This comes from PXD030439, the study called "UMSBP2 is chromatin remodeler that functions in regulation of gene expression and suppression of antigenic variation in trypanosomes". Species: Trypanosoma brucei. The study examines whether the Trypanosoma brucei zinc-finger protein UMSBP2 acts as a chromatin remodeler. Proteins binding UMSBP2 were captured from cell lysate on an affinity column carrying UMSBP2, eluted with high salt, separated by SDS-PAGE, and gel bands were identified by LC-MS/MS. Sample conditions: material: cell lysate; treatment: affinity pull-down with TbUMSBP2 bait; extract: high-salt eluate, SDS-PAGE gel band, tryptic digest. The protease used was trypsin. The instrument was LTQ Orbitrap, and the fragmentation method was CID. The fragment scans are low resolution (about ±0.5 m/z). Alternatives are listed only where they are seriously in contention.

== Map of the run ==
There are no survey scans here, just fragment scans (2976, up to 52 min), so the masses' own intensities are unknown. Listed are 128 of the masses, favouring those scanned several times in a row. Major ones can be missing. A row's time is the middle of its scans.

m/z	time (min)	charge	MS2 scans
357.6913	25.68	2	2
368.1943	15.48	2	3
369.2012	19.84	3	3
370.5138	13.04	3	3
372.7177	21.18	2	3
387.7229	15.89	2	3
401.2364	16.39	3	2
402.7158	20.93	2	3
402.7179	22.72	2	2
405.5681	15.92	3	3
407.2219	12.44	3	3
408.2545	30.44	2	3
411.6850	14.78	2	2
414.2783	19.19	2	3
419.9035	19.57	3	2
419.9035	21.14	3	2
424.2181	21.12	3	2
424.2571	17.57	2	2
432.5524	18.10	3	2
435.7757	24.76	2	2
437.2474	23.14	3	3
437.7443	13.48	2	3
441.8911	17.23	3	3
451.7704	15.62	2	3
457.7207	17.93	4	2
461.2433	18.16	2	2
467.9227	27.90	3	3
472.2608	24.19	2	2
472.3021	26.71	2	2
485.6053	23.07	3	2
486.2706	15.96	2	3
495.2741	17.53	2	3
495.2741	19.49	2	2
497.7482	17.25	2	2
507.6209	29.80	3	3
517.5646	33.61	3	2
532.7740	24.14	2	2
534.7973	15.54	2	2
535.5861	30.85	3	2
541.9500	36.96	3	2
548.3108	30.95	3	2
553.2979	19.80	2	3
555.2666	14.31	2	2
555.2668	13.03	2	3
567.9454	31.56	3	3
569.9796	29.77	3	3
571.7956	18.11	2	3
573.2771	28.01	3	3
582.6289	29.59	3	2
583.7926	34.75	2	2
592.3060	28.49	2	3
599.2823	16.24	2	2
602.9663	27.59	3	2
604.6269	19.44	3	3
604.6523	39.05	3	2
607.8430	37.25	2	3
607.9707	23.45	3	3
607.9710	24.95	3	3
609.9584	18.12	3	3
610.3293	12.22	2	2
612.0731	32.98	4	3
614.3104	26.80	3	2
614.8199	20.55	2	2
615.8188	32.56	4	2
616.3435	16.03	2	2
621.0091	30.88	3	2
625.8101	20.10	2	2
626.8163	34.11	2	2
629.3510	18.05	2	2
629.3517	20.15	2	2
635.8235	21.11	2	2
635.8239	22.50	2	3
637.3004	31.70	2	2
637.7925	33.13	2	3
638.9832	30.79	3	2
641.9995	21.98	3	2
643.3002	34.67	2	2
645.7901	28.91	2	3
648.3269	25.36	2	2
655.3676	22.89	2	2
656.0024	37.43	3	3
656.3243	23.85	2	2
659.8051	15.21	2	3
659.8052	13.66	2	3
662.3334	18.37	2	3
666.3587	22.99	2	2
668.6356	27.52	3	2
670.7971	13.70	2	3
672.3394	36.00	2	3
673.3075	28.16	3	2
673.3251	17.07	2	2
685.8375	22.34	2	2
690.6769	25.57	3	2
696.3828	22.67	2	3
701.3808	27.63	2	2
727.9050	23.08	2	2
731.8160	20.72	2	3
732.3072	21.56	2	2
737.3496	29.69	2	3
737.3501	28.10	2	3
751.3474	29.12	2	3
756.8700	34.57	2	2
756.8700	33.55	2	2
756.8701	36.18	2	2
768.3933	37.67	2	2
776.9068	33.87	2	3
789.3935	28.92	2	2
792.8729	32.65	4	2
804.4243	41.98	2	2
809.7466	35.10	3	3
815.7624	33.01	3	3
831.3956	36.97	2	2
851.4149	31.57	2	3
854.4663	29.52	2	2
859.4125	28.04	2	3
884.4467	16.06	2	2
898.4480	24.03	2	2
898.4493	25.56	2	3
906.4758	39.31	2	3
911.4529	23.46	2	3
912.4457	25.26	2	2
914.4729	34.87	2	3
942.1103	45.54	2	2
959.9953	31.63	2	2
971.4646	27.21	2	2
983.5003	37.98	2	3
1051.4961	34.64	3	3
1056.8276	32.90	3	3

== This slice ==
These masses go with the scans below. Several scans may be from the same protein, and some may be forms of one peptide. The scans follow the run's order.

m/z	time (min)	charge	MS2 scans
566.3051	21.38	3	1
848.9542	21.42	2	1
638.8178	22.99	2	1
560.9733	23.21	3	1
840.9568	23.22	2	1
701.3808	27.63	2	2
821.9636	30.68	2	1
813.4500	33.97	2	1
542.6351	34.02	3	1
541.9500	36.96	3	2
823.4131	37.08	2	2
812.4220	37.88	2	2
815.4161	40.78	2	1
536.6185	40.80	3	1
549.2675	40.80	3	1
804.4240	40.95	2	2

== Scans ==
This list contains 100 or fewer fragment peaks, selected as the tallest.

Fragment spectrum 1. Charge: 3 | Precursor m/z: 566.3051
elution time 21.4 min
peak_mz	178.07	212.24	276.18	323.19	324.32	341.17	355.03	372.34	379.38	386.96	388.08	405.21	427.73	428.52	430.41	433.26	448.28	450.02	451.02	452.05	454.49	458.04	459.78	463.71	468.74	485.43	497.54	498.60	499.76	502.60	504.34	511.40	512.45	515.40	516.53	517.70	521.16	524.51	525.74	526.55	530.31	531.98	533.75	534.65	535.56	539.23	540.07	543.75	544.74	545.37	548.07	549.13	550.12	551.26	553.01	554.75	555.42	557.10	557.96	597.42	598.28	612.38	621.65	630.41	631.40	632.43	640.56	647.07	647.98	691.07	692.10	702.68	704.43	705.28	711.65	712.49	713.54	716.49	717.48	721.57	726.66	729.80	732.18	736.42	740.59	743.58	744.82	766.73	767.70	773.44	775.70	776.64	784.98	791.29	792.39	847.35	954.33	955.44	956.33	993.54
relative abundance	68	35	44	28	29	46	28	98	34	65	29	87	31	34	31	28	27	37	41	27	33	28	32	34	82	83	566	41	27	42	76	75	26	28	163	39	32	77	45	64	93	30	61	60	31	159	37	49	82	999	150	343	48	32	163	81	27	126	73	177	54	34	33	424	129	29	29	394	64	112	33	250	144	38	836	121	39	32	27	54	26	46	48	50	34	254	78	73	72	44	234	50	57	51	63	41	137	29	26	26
Likeliest peptide: M(ox)KEVAESYLGKQVAK
Est. probability: 99%
From: Heat shock 70 kDa protein 4 (P11145)
Fragment matches: 276.18 b(2), 372.34 y(7) 2+, 405.21 b(3), 468.74 b(8)-H2O 2+ or y(13)-H2O 3+, 497.54 y(9) 2+, 504.34 b(4), 553.01 y(10)-H2O 2+, 597.42 y(11) 2+, 630.41 y(6), 631.40 y(6) 13C, 647.07 y(12) 2+, 691.07 b(12) 2+, 704.43 b(6), 705.28 b(6) 13C, 711.65 y(13) 2+, 743.58 y(7), 775.70 y(14) 2+, 791.29 b(7), 954.33 b(8), 955.44 b(8) 13C, 993.54 y(9)

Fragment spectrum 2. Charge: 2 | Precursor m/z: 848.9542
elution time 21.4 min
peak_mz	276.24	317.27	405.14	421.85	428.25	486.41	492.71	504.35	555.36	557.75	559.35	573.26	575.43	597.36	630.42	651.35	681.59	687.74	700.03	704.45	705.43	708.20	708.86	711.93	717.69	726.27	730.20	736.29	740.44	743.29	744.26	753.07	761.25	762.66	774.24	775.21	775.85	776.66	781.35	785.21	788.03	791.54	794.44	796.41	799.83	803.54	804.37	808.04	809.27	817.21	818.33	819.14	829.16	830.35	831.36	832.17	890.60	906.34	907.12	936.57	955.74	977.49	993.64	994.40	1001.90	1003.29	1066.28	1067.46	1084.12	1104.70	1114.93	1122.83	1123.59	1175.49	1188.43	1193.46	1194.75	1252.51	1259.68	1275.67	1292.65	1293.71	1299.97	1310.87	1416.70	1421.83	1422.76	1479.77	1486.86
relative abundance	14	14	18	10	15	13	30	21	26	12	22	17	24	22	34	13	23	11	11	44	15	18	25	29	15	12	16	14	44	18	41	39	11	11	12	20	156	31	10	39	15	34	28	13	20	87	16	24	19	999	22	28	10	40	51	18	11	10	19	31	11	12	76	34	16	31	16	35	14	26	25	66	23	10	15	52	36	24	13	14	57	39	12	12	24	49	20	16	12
The same neutral mass as scan 1, at another charge and at about the same time. The peaks in common include scan 1's b(4), b(6), b(7), y(6), y(9) and y(11) 2+.
Likeliest peptide: M(ox)KEVAESYLGKQVAK
Est. probability: 99%
From: Heat shock 70 kDa protein 4 (P11145)
Fragment matches: 504.35 b(4), 555.36 y(5)-H2O, 575.43 b(5), 597.36 y(11) 2+, 630.42 y(6), 704.45 b(6), 705.43 b(6) 13C, 775.85 y(14) 2+ or b(14) 2+, 791.54 b(7), 936.57 b(8)-H2O, 993.64 y(9), 1067.46 b(9), 1104.70 y(10)-H2O, 1122.83 y(10), 1252.51 b(11), 1292.65 y(12), 1293.71 y(12) 13C, 1421.83 y(13), 1422.76 y(13) 13C

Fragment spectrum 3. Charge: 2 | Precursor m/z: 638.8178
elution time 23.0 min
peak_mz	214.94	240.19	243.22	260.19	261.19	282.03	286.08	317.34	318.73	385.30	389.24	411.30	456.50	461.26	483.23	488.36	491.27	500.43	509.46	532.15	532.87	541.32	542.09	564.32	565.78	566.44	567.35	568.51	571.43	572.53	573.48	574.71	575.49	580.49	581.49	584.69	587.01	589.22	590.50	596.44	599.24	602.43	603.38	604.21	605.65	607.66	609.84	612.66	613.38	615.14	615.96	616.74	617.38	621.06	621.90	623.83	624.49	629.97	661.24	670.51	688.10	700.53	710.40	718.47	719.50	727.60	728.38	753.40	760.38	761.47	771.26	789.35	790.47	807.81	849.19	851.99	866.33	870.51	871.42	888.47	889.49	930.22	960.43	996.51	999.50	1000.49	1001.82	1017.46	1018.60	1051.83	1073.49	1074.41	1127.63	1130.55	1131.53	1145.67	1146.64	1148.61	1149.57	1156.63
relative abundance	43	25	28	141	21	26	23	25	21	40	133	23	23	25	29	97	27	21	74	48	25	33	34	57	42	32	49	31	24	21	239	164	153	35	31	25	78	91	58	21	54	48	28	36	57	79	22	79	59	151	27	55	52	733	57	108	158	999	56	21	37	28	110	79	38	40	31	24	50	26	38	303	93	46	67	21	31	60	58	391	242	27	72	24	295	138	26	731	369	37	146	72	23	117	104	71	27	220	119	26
Likeliest peptide: MKEVAESYLGK plus a sodium ion in place of a proton (+21.982 Da), site not determined
Est. probability: 90%
From: Heat shock 70 kDa protein 4 (P11145)
Fragment matches: 243.22 b(2)-NH3, 260.19 b(2), 317.34 y(3), 389.24 b(3), 488.36 b(4), 541.32 b(5)-H2O, 567.35 y(5), 573.48 y(10) 2+, 629.97 precursor-H2O 2+, 710.40 b(6), 718.47 y(6), 719.50 y(6) 13C, 789.35 y(7), 790.47 y(7) 13C, 870.51 y(8)-H2O, 888.47 y(8), 889.49 y(8) 13C, 960.43 b(8), 999.50 y(9)-H2O, 1017.46 y(9), 1018.60 y(9) 13C, 1073.49 b(9), 1074.41 b(9) 13C, 1127.63 y(10)-H2O, 1130.55 b(10), 1131.53 b(10) 13C, 1145.67 y(10), 1146.64 y(10) 13C

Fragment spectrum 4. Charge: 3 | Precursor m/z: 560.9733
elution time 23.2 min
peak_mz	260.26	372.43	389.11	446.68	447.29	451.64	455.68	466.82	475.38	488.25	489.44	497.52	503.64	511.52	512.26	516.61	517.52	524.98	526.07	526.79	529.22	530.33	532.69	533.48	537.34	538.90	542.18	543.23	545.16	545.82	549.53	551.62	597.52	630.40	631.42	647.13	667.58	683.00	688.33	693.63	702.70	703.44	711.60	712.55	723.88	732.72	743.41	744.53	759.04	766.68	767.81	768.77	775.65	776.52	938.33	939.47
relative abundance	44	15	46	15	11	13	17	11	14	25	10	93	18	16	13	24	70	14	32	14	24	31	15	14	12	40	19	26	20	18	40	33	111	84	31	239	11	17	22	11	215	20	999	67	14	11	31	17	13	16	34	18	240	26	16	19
Relative to scan 1, the neutral mass is about 16.00 Da lighter. Shared peaks include that scan's y(6), y(7), y(9) 2+, y(11) 2+, y(12) 2+, y(13) 2+ and y(14) 2+. Moved by the same mass: that scan's b(2) to 260.26, b(3) to 389.11, b(4) to 488.25, b(6) to 688.33.
Likeliest peptide: MKEVAESYLGKQVAK
Est. probability: 99%
From: Heat shock 70 kDa protein 4 (P11145)
Fragment matches: 260.26 b(2), 389.11 b(3), 488.25 b(4), 489.44 b(4) 13C, 497.52 y(9) 2+, 597.52 y(11) 2+, 630.40 y(6), 631.42 y(6) 13C, 647.13 y(12) 2+, 688.33 b(6), 702.70 y(13)-H2O 2+ or y(13)-NH3 2+, 711.60 y(13) 2+, 743.41 y(7), 744.53 y(7) 13C, 767.81 b(14) 2+, 775.65 y(14) 2+

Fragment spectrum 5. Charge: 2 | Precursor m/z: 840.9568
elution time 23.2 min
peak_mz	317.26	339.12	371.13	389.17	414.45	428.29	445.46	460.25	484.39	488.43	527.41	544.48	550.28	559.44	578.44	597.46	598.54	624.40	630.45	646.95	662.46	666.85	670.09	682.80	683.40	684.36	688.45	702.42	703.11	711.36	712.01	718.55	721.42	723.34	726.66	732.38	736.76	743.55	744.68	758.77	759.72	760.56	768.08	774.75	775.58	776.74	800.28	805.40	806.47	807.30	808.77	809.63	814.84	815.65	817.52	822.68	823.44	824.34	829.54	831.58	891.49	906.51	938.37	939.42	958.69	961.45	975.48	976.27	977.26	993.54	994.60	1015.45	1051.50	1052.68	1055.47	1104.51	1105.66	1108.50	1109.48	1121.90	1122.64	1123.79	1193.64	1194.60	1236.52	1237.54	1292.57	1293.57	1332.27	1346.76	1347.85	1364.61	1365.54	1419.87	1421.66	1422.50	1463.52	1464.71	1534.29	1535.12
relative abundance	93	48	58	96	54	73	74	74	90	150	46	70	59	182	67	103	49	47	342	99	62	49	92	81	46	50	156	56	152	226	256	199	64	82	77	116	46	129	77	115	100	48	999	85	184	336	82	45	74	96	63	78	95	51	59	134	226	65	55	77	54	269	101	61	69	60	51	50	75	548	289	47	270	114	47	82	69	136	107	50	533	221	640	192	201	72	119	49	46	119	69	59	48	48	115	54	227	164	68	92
The same neutral mass as scan 4, at another charge and at about the same time. Recurring here: scan 4's b(3), b(6), b(14) 2+, y(6), y(7), y(11) 2+, y(12) 2+ and y(13) 2+.
Likeliest peptide: MKEVAESYLGKQVAK
Est. probability: 99%
From: Heat shock 70 kDa protein 4 (P11145)
Fragment matches: 317.26 y(3), 371.13 b(3)-H2O, 389.17 b(3), 428.29 y(4)-NH3, 460.25 a(4), 488.43 b(4) or y(9)-H2O 2+, 559.44 b(5), 597.46 y(11) 2+, 630.45 y(6), 646.95 y(12) 2+, 688.45 b(6), 711.36 y(13) 2+, 732.38 b(13) 2+, 743.55 y(7), 744.68 y(7) 13C, 768.08 b(14) 2+, 775.58 y(14) 2+ or b(7), 906.51 y(8), 938.37 b(8), 939.42 b(8) 13C, 975.48 y(9)-H2O, 993.54 y(9), 994.60 y(9) 13C, 1051.50 b(9), 1052.68 b(9) 13C, 1104.51 y(10)-H2O, 1108.50 b(10), 1109.48 b(10) 13C, 1122.64 y(10), 1123.79 y(10) 13C, 1193.64 y(11), 1194.60 y(11) 13C, 1236.52 b(11), 1237.54 b(11) 13C, 1292.57 y(12), 1293.57 y(12) 13C, 1346.76 b(12)-H2O, 1347.85 b(12)-H2O 13C, 1364.61 b(12), 1365.54 b(12) 13C, 1421.66 y(13), 1422.50 y(13) 13C

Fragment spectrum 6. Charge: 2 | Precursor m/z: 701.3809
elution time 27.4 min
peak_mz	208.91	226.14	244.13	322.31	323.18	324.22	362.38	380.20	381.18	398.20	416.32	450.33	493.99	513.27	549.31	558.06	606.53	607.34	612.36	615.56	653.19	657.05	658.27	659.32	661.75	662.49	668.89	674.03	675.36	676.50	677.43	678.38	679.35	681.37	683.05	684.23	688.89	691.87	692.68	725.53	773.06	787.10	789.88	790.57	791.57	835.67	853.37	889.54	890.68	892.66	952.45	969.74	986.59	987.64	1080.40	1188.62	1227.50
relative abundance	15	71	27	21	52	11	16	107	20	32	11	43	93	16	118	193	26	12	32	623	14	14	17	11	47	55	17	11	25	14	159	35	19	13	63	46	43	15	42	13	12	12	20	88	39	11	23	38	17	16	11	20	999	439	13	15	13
Likeliest peptide: GDDKPVIQVQFR
Est. probability: 99%
From: Heat shock 70 kDa protein 4 (P11145)
Fragment matches: 322.31 y(2), 398.20 b(4)-H2O, 450.33 y(3), 493.99 y(8) 2+, 549.31 y(4), 558.06 y(9) 2+, 606.53 y(10)-H2O 2+, 612.36 b(6), 615.56 y(10) 2+, 677.43 y(5), 678.38 y(5) 13C, 790.57 y(6), 791.57 y(6) 13C, 853.37 b(8), 889.54 y(7), 890.68 y(7) 13C, 969.74 y(8)-NH3, 986.59 y(8), 987.64 y(8) 13C

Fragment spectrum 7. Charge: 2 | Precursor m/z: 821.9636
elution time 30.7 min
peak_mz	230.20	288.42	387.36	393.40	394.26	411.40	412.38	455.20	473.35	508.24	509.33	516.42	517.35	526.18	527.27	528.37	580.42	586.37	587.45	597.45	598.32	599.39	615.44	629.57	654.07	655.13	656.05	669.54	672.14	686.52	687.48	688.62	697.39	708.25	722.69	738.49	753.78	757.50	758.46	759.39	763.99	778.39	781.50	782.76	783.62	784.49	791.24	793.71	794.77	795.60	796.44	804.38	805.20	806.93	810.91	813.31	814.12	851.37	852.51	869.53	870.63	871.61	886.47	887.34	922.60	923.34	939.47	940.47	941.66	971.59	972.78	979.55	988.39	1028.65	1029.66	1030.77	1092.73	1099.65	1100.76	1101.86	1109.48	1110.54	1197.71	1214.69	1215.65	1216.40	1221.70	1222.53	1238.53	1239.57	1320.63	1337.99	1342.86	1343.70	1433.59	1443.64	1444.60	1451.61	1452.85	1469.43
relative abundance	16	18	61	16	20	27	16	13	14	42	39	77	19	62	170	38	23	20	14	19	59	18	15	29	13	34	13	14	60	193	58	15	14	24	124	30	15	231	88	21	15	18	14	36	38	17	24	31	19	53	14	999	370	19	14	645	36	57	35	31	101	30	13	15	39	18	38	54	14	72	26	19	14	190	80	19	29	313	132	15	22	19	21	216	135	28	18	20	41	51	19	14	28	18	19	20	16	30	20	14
Likeliest peptide: QATKDAGTIAGLEVLR
Est. probability: 99%
From: Heat shock 70 kDa protein 4 (P11145)
Fragment matches: 387.36 y(3), 411.40 b(4)-H2O, 516.42 y(4), 517.35 y(4) 13C, 527.27 b(5)-NH3, 528.37 b(5)-NH3 13C, 598.32 b(6)-NH3, 599.39 b(6)-NH3 13C, 629.57 y(5), 686.52 y(6), 687.48 y(6) 13C, 722.69 y(14) 2+, 757.50 y(7), 758.46 y(7) 13C, 813.31 precursor-H2O 2+, 869.53 b(9)-NH3, 870.63 y(8), 871.61 y(8) 13C, 939.47 b(10)-H2O, 940.47 b(10)-NH3, 941.66 b(10)-NH3 13C, 971.59 y(9), 972.78 y(9) 13C, 1028.65 y(10), 1029.66 y(10) 13C, 1099.65 y(11), 1100.76 y(11) 13C, 1197.71 y(12)-NH3, 1214.69 y(12), 1215.65 y(12) 13C, 1239.57 b(13)-NH3, 1342.86 y(13), 1343.70 y(13) 13C

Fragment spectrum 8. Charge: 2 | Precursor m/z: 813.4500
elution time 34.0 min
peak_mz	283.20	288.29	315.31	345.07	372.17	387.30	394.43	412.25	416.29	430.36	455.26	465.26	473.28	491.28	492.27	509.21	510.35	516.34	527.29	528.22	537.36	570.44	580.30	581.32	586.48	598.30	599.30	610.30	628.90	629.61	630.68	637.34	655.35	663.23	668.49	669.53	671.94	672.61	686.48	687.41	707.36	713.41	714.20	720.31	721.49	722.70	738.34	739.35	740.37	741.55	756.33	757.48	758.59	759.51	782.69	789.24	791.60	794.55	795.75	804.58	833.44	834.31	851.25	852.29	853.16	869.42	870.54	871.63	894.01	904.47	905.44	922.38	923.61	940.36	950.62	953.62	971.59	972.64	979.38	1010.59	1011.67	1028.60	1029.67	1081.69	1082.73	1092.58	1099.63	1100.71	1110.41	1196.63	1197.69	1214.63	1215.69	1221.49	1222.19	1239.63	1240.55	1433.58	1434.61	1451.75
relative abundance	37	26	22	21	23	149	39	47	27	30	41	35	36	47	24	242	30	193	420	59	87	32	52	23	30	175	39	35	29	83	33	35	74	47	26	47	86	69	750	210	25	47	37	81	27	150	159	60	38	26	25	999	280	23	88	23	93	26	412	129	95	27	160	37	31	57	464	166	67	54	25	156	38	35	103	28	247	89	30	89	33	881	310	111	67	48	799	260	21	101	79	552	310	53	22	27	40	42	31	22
Relative to scan 7, the neutral mass is about 17.03 Da lighter. Recurring here: that scan's y(6), y(7), y(8), y(9), y(10), y(11), y(12) and y(14) 2+.
Likeliest peptide: (pyro)-QATKDAGTIAGLEVLR
Est. probability: 99%
From: Heat shock 70 kDa protein 4 (P11145)
Fragment matches: 288.29 y(2), 387.30 y(3), 412.25 b(4), 509.21 b(5)-H2O, 516.34 y(4), 527.29 b(5), 528.22 b(5) 13C, 580.30 b(6)-H2O, 598.30 b(6), 599.30 b(6) 13C, 629.61 y(5), 630.68 y(5) 13C, 637.34 b(7)-H2O, 655.35 b(7), 668.49 y(6)-H2O, 671.94 y(13) 2+, 686.48 y(6), 687.41 y(6) 13C, 722.70 y(14) 2+, 738.34 b(8)-H2O, 756.33 b(8), 757.48 y(7), 758.59 y(7) 13C, 804.58 precursor-H2O 2+, 869.42 b(9), 870.54 y(8), 871.63 y(8) 13C, 922.38 b(10)-H2O, 953.62 y(9)-H2O, 971.59 y(9), 972.64 y(9) 13C, 1010.59 y(10)-H2O, 1028.60 y(10), 1029.67 y(10) 13C, 1081.69 y(11)-H2O, 1092.58 b(12)-H2O, 1099.63 y(11), 1100.71 y(11) 13C, 1196.63 y(12)-H2O, 1214.63 y(12), 1215.69 y(12) 13C, 1239.63 b(13), 1451.75 b(15)

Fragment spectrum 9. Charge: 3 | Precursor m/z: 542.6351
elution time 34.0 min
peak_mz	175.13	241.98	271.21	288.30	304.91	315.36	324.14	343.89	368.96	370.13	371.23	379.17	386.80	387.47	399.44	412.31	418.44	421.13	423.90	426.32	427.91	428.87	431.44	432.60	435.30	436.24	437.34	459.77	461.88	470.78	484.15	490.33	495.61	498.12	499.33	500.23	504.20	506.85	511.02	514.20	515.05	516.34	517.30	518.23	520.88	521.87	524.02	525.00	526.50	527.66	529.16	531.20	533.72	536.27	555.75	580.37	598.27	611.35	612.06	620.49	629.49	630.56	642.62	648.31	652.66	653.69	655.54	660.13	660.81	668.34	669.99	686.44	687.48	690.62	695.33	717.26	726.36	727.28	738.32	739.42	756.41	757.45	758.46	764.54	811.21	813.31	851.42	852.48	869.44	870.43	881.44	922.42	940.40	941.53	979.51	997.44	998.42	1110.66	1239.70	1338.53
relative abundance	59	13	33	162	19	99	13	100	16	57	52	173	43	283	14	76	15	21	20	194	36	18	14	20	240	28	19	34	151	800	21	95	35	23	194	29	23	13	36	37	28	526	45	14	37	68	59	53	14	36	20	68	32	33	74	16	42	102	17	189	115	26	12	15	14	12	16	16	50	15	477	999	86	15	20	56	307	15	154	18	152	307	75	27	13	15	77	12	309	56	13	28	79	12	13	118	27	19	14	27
The same neutral mass as scan 8, at another charge and at about the same time. The peaks in common include that scan's b(8), b(9), y(2), y(3), y(4), y(5), y(6) and y(7).
Likeliest peptide: (pyro)-QATKDAGTIAGLEVLR
Est. probability: 99%
From: Heat shock 70 kDa protein 4 (P11145)
Fragment matches: 175.13 y(1), 271.21 y(2)-NH3, 288.30 y(2), 315.36 y(5) 2+, 343.89 y(6) 2+, 379.17 b(8) 2+ or y(7) 2+, 387.47 y(3), 412.31 b(4), 426.32 b(9)-H2O 2+, 435.30 b(9) 2+, 461.88 b(10)-H2O 2+, 470.78 b(10) 2+, 490.33 b(11)-H2O 2+, 516.34 y(4), 517.30 y(4) 13C, 555.75 b(12) 2+, 598.27 b(6), 611.35 y(5)-H2O or b(13)-H2O 2+, 620.49 b(13) 2+, 629.49 y(5), 630.56 y(5) 13C, 669.99 b(14) 2+, 686.44 y(6), 687.48 y(6) 13C, 726.36 b(15) 2+, 738.32 b(8)-H2O, 739.42 b(8)-H2O 13C, 756.41 b(8), 757.45 y(7), 758.46 y(7) 13C, 851.42 b(9)-H2O, 852.48 b(9)-H2O 13C, 869.44 b(9), 940.40 b(10), 941.53 b(10) 13C, 997.44 b(11), 998.42 b(11) 13C, 1338.53 b(14)

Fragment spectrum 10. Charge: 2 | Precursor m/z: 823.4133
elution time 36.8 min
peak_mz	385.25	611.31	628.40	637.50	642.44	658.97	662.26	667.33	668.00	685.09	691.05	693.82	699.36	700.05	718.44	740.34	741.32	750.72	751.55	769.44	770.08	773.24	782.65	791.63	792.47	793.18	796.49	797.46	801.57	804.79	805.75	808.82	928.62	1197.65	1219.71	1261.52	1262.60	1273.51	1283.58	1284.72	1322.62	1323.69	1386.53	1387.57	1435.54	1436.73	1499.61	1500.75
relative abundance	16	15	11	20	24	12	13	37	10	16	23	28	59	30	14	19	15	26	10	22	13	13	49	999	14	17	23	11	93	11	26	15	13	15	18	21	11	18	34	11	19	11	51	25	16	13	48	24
Likeliest peptide: TFNPEEISSM(ox)VLLK with a sodium ion in place of a proton (+21.982 Da); the site is not settled
Est. probability: 40%
Competing matches: something else (60%)
From: Heat shock 70 kDa protein 4 (P11145), if the peptide is right
Fragment matches: 642.44 y(11) 2+, 699.36 y(12) 2+, 1273.51 b(11), 1283.58 y(11), 1284.72 y(11) 13C, 1386.53 b(12), 1387.57 b(12) 13C, 1499.61 b(13), 1500.75 b(13) 13C

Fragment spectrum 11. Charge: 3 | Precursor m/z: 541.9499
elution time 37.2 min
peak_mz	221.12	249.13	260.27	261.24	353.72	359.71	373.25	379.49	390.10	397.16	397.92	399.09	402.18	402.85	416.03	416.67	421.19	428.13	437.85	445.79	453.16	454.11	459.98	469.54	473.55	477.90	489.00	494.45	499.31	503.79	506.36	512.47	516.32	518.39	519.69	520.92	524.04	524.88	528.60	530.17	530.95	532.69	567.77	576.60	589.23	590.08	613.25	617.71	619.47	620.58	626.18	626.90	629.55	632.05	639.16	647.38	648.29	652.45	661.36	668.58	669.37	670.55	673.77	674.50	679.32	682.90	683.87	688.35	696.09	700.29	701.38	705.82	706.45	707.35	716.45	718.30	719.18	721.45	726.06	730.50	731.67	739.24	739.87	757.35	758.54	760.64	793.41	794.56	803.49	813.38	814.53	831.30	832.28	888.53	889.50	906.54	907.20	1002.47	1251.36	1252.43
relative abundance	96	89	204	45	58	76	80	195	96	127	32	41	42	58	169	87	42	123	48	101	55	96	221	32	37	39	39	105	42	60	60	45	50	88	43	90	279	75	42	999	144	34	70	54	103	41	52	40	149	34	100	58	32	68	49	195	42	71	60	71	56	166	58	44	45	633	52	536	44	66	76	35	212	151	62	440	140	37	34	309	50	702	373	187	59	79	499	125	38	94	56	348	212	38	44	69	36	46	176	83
Likeliest peptide: TFNPEEISSM(ox)VLLK
Est. probability: 99%
From: Heat shock 70 kDa protein 4 (P11145)
Fragment matches: 221.12 a(2), 249.13 b(2), 260.27 y(2), 373.25 y(3), 397.16 y(7) 2+, 416.03 b(7) 2+, 454.11 y(8) 2+, 459.98 b(8) 2+ or b(4), 494.45 b(9)-H2O 2+, 518.39 y(9) 2+, 589.23 b(5), 590.08 b(5) 13C, 619.47 y(5), 620.58 y(5) 13C, 626.18 b(11) 2+, 682.90 b(12) 2+, 688.35 y(12) 2+, 700.29 b(6)-H2O, 706.45 y(6), 718.30 b(6), 719.18 b(6) 13C, 730.50 b(13)-H2O 2+, 739.24 b(13) 2+, 793.41 y(7), 794.56 y(7) 13C, 813.38 b(7)-H2O, 814.53 b(7)-H2O 13C, 831.30 b(7), 832.28 b(7) 13C, 906.54 y(8), 1251.36 b(11), 1252.43 b(11) 13C

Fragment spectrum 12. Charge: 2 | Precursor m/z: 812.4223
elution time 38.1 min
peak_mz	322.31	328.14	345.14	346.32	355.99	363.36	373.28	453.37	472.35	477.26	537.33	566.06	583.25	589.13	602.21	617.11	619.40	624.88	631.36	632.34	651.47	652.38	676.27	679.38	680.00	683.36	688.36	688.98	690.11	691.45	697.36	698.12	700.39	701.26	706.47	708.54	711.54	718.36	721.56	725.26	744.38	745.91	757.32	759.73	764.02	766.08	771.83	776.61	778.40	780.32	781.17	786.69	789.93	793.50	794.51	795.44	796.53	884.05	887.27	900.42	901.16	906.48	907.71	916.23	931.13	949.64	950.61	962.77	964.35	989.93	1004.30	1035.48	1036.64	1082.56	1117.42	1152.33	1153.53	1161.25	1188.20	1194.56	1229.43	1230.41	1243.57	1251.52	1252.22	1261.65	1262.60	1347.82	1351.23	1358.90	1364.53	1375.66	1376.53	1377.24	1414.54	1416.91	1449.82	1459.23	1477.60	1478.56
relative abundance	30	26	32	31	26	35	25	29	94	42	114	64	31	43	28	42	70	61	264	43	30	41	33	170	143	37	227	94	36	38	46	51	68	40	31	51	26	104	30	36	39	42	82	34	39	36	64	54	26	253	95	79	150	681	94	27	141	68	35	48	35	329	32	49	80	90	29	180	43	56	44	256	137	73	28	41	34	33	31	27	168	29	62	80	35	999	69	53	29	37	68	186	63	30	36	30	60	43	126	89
Same neutral mass as scan 11, at another charge. The peaks in common include that scan's b(6), b(11), y(3), y(5), y(6), y(7) and y(8).
Likeliest peptide: TFNPEEISSM(ox)VLLK
Est. probability: 99%
From: Heat shock 70 kDa protein 4 (P11145)
Fragment matches: 345.14 b(3)-H2O, 373.28 y(3), 472.35 y(4), 619.40 y(5), 631.36 y(11) 2+, 679.38 y(12)-H2O 2+, 688.36 y(6)-H2O or y(12) 2+, 706.47 y(6), 718.36 b(6), 793.50 y(7), 794.51 y(7) 13C, 900.42 b(8)-H2O, 906.48 y(8), 1035.48 y(9), 1036.64 y(9) 13C, 1243.57 y(11)-H2O, 1251.52 b(11), 1261.65 y(11), 1262.60 y(11) 13C, 1364.53 b(12), 1375.66 y(12), 1376.53 y(12) 13C, 1477.60 b(13), 1478.56 b(13) 13C

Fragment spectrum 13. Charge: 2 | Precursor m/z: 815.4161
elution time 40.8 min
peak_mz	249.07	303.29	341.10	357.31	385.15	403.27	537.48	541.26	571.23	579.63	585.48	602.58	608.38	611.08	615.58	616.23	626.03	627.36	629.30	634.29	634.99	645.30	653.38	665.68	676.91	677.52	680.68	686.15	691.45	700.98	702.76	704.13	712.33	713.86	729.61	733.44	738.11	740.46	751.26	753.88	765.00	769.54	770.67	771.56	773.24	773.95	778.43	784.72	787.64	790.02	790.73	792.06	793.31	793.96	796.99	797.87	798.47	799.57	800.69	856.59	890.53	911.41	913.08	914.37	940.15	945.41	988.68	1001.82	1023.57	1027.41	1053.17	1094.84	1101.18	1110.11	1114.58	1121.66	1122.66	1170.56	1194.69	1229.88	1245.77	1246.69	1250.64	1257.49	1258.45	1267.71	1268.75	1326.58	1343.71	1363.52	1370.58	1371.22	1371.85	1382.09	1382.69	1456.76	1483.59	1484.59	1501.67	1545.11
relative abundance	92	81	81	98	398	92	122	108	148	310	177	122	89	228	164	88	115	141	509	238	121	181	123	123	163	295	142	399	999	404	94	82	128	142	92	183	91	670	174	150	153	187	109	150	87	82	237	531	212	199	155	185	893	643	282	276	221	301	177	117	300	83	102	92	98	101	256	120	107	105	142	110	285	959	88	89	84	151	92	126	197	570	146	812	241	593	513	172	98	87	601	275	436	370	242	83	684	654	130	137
Relative to scan 12, this peptide measures about 5.99 Da heavier. Moved by the same mass, divided by the ion's charge: scan 12's b(11) to 1257.49, b(12) to 1370.58, b(13) to 1483.59, y(11) to 1267.71, y(11) 2+ to 634.29.
Likeliest peptide: TFNPEEISSMVLLK plus a sodium ion in place of a proton (+21.982 Da), site not determined
Est. probability: 90%
From: Heat shock 70 kDa protein 4 (P11145)
Fragment matches: 249.07 b(2), 611.08 b(5), 634.29 y(11) 2+, 691.45 y(12) 2+, 712.33 a(6), 740.46 b(6), 765.00 y(13) 2+, 890.53 y(8), 1027.41 b(9), 1170.56 y(10), 1250.64 y(11)-NH3, 1257.49 b(11), 1258.45 b(11) 13C, 1267.71 y(11), 1268.75 y(11) 13C, 1370.58 b(12), 1483.59 b(13), 1484.59 b(13) 13C

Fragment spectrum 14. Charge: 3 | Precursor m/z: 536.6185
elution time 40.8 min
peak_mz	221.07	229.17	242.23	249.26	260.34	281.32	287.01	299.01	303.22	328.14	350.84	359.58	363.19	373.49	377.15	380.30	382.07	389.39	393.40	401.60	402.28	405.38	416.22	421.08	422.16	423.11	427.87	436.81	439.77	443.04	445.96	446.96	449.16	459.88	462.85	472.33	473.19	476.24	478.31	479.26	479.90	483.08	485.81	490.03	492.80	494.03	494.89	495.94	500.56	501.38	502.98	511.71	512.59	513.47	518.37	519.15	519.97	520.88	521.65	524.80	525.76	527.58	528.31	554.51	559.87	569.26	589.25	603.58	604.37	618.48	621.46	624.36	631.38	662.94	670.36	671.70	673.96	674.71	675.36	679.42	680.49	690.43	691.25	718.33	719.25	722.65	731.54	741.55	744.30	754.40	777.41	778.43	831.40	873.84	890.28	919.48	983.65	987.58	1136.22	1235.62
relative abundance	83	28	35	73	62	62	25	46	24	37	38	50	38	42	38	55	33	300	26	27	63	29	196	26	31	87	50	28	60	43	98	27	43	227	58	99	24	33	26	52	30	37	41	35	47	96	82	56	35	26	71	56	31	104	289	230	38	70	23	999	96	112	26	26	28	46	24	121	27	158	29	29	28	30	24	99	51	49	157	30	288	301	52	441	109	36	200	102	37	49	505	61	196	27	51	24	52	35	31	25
Compared with scan 11, the neutral mass is about 15.99 Da lighter. Recurring here: scan 11's b(2), b(5), b(6), b(7) and b(7) 2+. Moved by the same mass, divided by the ion's charge: scan 11's b(11) to 1235.62, b(11) 2+ to 618.48, b(13) 2+ to 731.54, y(5) to 603.58, y(6) to 690.43.
Likeliest peptide: TFNPEEISSMVLLK
Est. probability: 99%
From: Heat shock 70 kDa protein 4 (P11145)
Fragment matches: 221.07 a(2), 242.23 y(2)-H2O, 249.26 b(2), 363.19 b(3), 389.39 y(7) 2+, 416.22 b(7) 2+, 445.96 y(8) 2+, 459.88 b(8) 2+, 472.33 y(4), 473.19 y(4) 13C, 589.25 b(5), 603.58 y(5), 618.48 b(11) 2+, 680.49 y(12) 2+, 690.43 y(6), 691.25 y(6) 13C, 718.33 b(6), 719.25 b(6) 13C, 731.54 b(13) 2+, 777.41 y(7), 778.43 y(7) 13C, 831.40 b(7), 1235.62 b(11)

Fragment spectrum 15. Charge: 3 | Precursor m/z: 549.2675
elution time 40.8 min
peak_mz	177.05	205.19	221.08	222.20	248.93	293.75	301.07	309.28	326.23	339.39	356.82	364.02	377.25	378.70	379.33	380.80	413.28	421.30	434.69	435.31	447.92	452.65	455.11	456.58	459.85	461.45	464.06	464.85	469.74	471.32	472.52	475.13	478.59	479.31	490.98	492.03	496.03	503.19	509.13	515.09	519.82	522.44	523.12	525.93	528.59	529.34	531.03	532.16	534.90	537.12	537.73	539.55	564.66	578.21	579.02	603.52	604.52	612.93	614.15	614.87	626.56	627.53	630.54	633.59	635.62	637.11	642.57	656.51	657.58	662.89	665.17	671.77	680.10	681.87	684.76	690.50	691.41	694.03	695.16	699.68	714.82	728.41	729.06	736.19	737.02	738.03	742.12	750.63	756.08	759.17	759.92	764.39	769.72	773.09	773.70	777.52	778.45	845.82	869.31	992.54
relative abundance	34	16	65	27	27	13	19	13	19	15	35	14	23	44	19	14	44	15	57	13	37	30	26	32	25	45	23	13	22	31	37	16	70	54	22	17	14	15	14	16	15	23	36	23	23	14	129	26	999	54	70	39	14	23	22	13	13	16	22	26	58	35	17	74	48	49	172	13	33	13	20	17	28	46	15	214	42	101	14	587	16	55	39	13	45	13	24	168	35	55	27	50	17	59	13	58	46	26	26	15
Relative to scan 14, the neutral mass is about 37.95 Da heavier. The peaks in common include scan 14's y(6) and y(7). Shifted by that mass, divided by the ion's charge: scan 14's b(7) to 869.31, b(13) 2+ to 750.63, y(12) 2+ to 699.68.
Likeliest peptide: TFNPEEISSMVLLK with a calcium ion in place of two protons (+37.947 Da) (unlocalised)
Est. probability: 90%
From: Heat shock 70 kDa protein 4 (P11145)
Fragment matches: 221.08 a(2), 642.57 y(11) 2+, 690.50 y(6), 691.41 y(6) 13C, 694.03 b(12) 2+, 699.68 y(12) 2+, 750.63 b(13) 2+, 777.52 y(7), 869.31 b(7)

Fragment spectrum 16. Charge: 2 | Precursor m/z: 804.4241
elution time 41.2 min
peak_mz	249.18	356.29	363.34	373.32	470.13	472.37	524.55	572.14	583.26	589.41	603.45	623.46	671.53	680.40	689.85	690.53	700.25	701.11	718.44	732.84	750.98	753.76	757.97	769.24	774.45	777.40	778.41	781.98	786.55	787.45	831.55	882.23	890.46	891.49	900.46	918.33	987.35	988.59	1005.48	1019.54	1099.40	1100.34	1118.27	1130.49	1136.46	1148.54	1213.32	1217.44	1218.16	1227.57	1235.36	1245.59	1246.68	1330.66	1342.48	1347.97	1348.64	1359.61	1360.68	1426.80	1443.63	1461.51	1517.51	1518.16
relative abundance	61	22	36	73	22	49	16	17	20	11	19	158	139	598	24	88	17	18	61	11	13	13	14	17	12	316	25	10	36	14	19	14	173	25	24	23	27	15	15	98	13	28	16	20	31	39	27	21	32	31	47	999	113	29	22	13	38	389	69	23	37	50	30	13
The same neutral mass as scan 14, at another charge and at about the same time. Shared peaks include that scan's b(2), b(3), b(6), b(11), y(4), y(6), y(7) and y(12) 2+.
Likeliest peptide: TFNPEEISSMVLLK
Est. probability: 99%
From: Heat shock 70 kDa protein 4 (P11145)
Fragment matches: 249.18 b(2), 356.29 y(3)-NH3, 363.34 b(3), 373.32 y(3), 472.37 y(4), 623.46 y(11) 2+, 671.53 y(12)-H2O 2+, 680.40 y(12) 2+, 690.53 y(6), 718.44 b(6), 777.40 y(7), 778.41 y(7) 13C, 890.46 y(8), 891.49 y(8) 13C, 900.46 b(8)-H2O, 918.33 b(8), 987.35 b(9)-H2O, 1019.54 y(9), 1136.46 b(10), 1148.54 y(10), 1217.44 b(11)-H2O, 1227.57 y(11)-H2O, 1235.36 b(11), 1245.59 y(11), 1246.68 y(11) 13C, 1330.66 b(12)-H2O, 1348.64 b(12), 1359.61 y(12), 1360.68 y(12) 13C, 1443.63 b(13)-H2O, 1461.51 b(13)

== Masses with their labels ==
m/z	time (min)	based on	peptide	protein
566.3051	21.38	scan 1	M(ox)KEVAESYLGKQVAK	Heat shock 70 kDa protein 4 (P11145)
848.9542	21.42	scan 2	M(ox)KEVAESYLGKQVAK	Heat shock 70 kDa protein 4 (P11145)
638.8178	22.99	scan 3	MKEVAESYLGK, carrying a sodium ion in place of a proton (+21.982 Da) at an undetermined site	Heat shock 70 kDa protein 4 (P11145)
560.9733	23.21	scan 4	MKEVAESYLGKQVAK	Heat shock 70 kDa protein 4 (P11145)
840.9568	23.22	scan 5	MKEVAESYLGKQVAK	Heat shock 70 kDa protein 4 (P11145)
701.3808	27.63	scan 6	GDDKPVIQVQFR	Heat shock 70 kDa protein 4 (P11145)
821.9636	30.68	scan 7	QATKDAGTIAGLEVLR	Heat shock 70 kDa protein 4 (P11145)
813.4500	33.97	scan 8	(pyro)-QATKDAGTIAGLEVLR	Heat shock 70 kDa protein 4 (P11145)
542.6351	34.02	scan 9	(pyro)-QATKDAGTIAGLEVLR	Heat shock 70 kDa protein 4 (P11145)
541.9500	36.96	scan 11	TFNPEEISSM(ox)VLLK	Heat shock 70 kDa protein 4 (P11145)
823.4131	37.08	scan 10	TFNPEEISSM(ox)VLLK, carrying a sodium ion in place of a proton (+21.982 Da) at an undetermined site (only a guess)	Heat shock 70 kDa protein 4 (P11145), if the peptide is right
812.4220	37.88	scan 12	TFNPEEISSM(ox)VLLK	Heat shock 70 kDa protein 4 (P11145)
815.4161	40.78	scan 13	TFNPEEISSMVLLK + a sodium ion in place of a proton (+21.982 Da) (site open)	Heat shock 70 kDa protein 4 (P11145)
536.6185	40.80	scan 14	TFNPEEISSMVLLK	Heat shock 70 kDa protein 4 (P11145)
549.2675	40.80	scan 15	TFNPEEISSMVLLK with a calcium ion in place of two protons (+37.947 Da); the site is not settled	Heat shock 70 kDa protein 4 (P11145)
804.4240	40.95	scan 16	TFNPEEISSMVLLK	Heat shock 70 kDa protein 4 (P11145)

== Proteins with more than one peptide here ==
- Scans 1, 2, 3, 4, 5, 6, 7, 8, 9, 11, 12, 13, 14, 15 and 16: 5 peptides of Heat shock 70 kDa protein 4 (P11145). These scans cover residues 98-109, 114-142 and 157-172 of its 661 residues. Scan 10 may belong here too.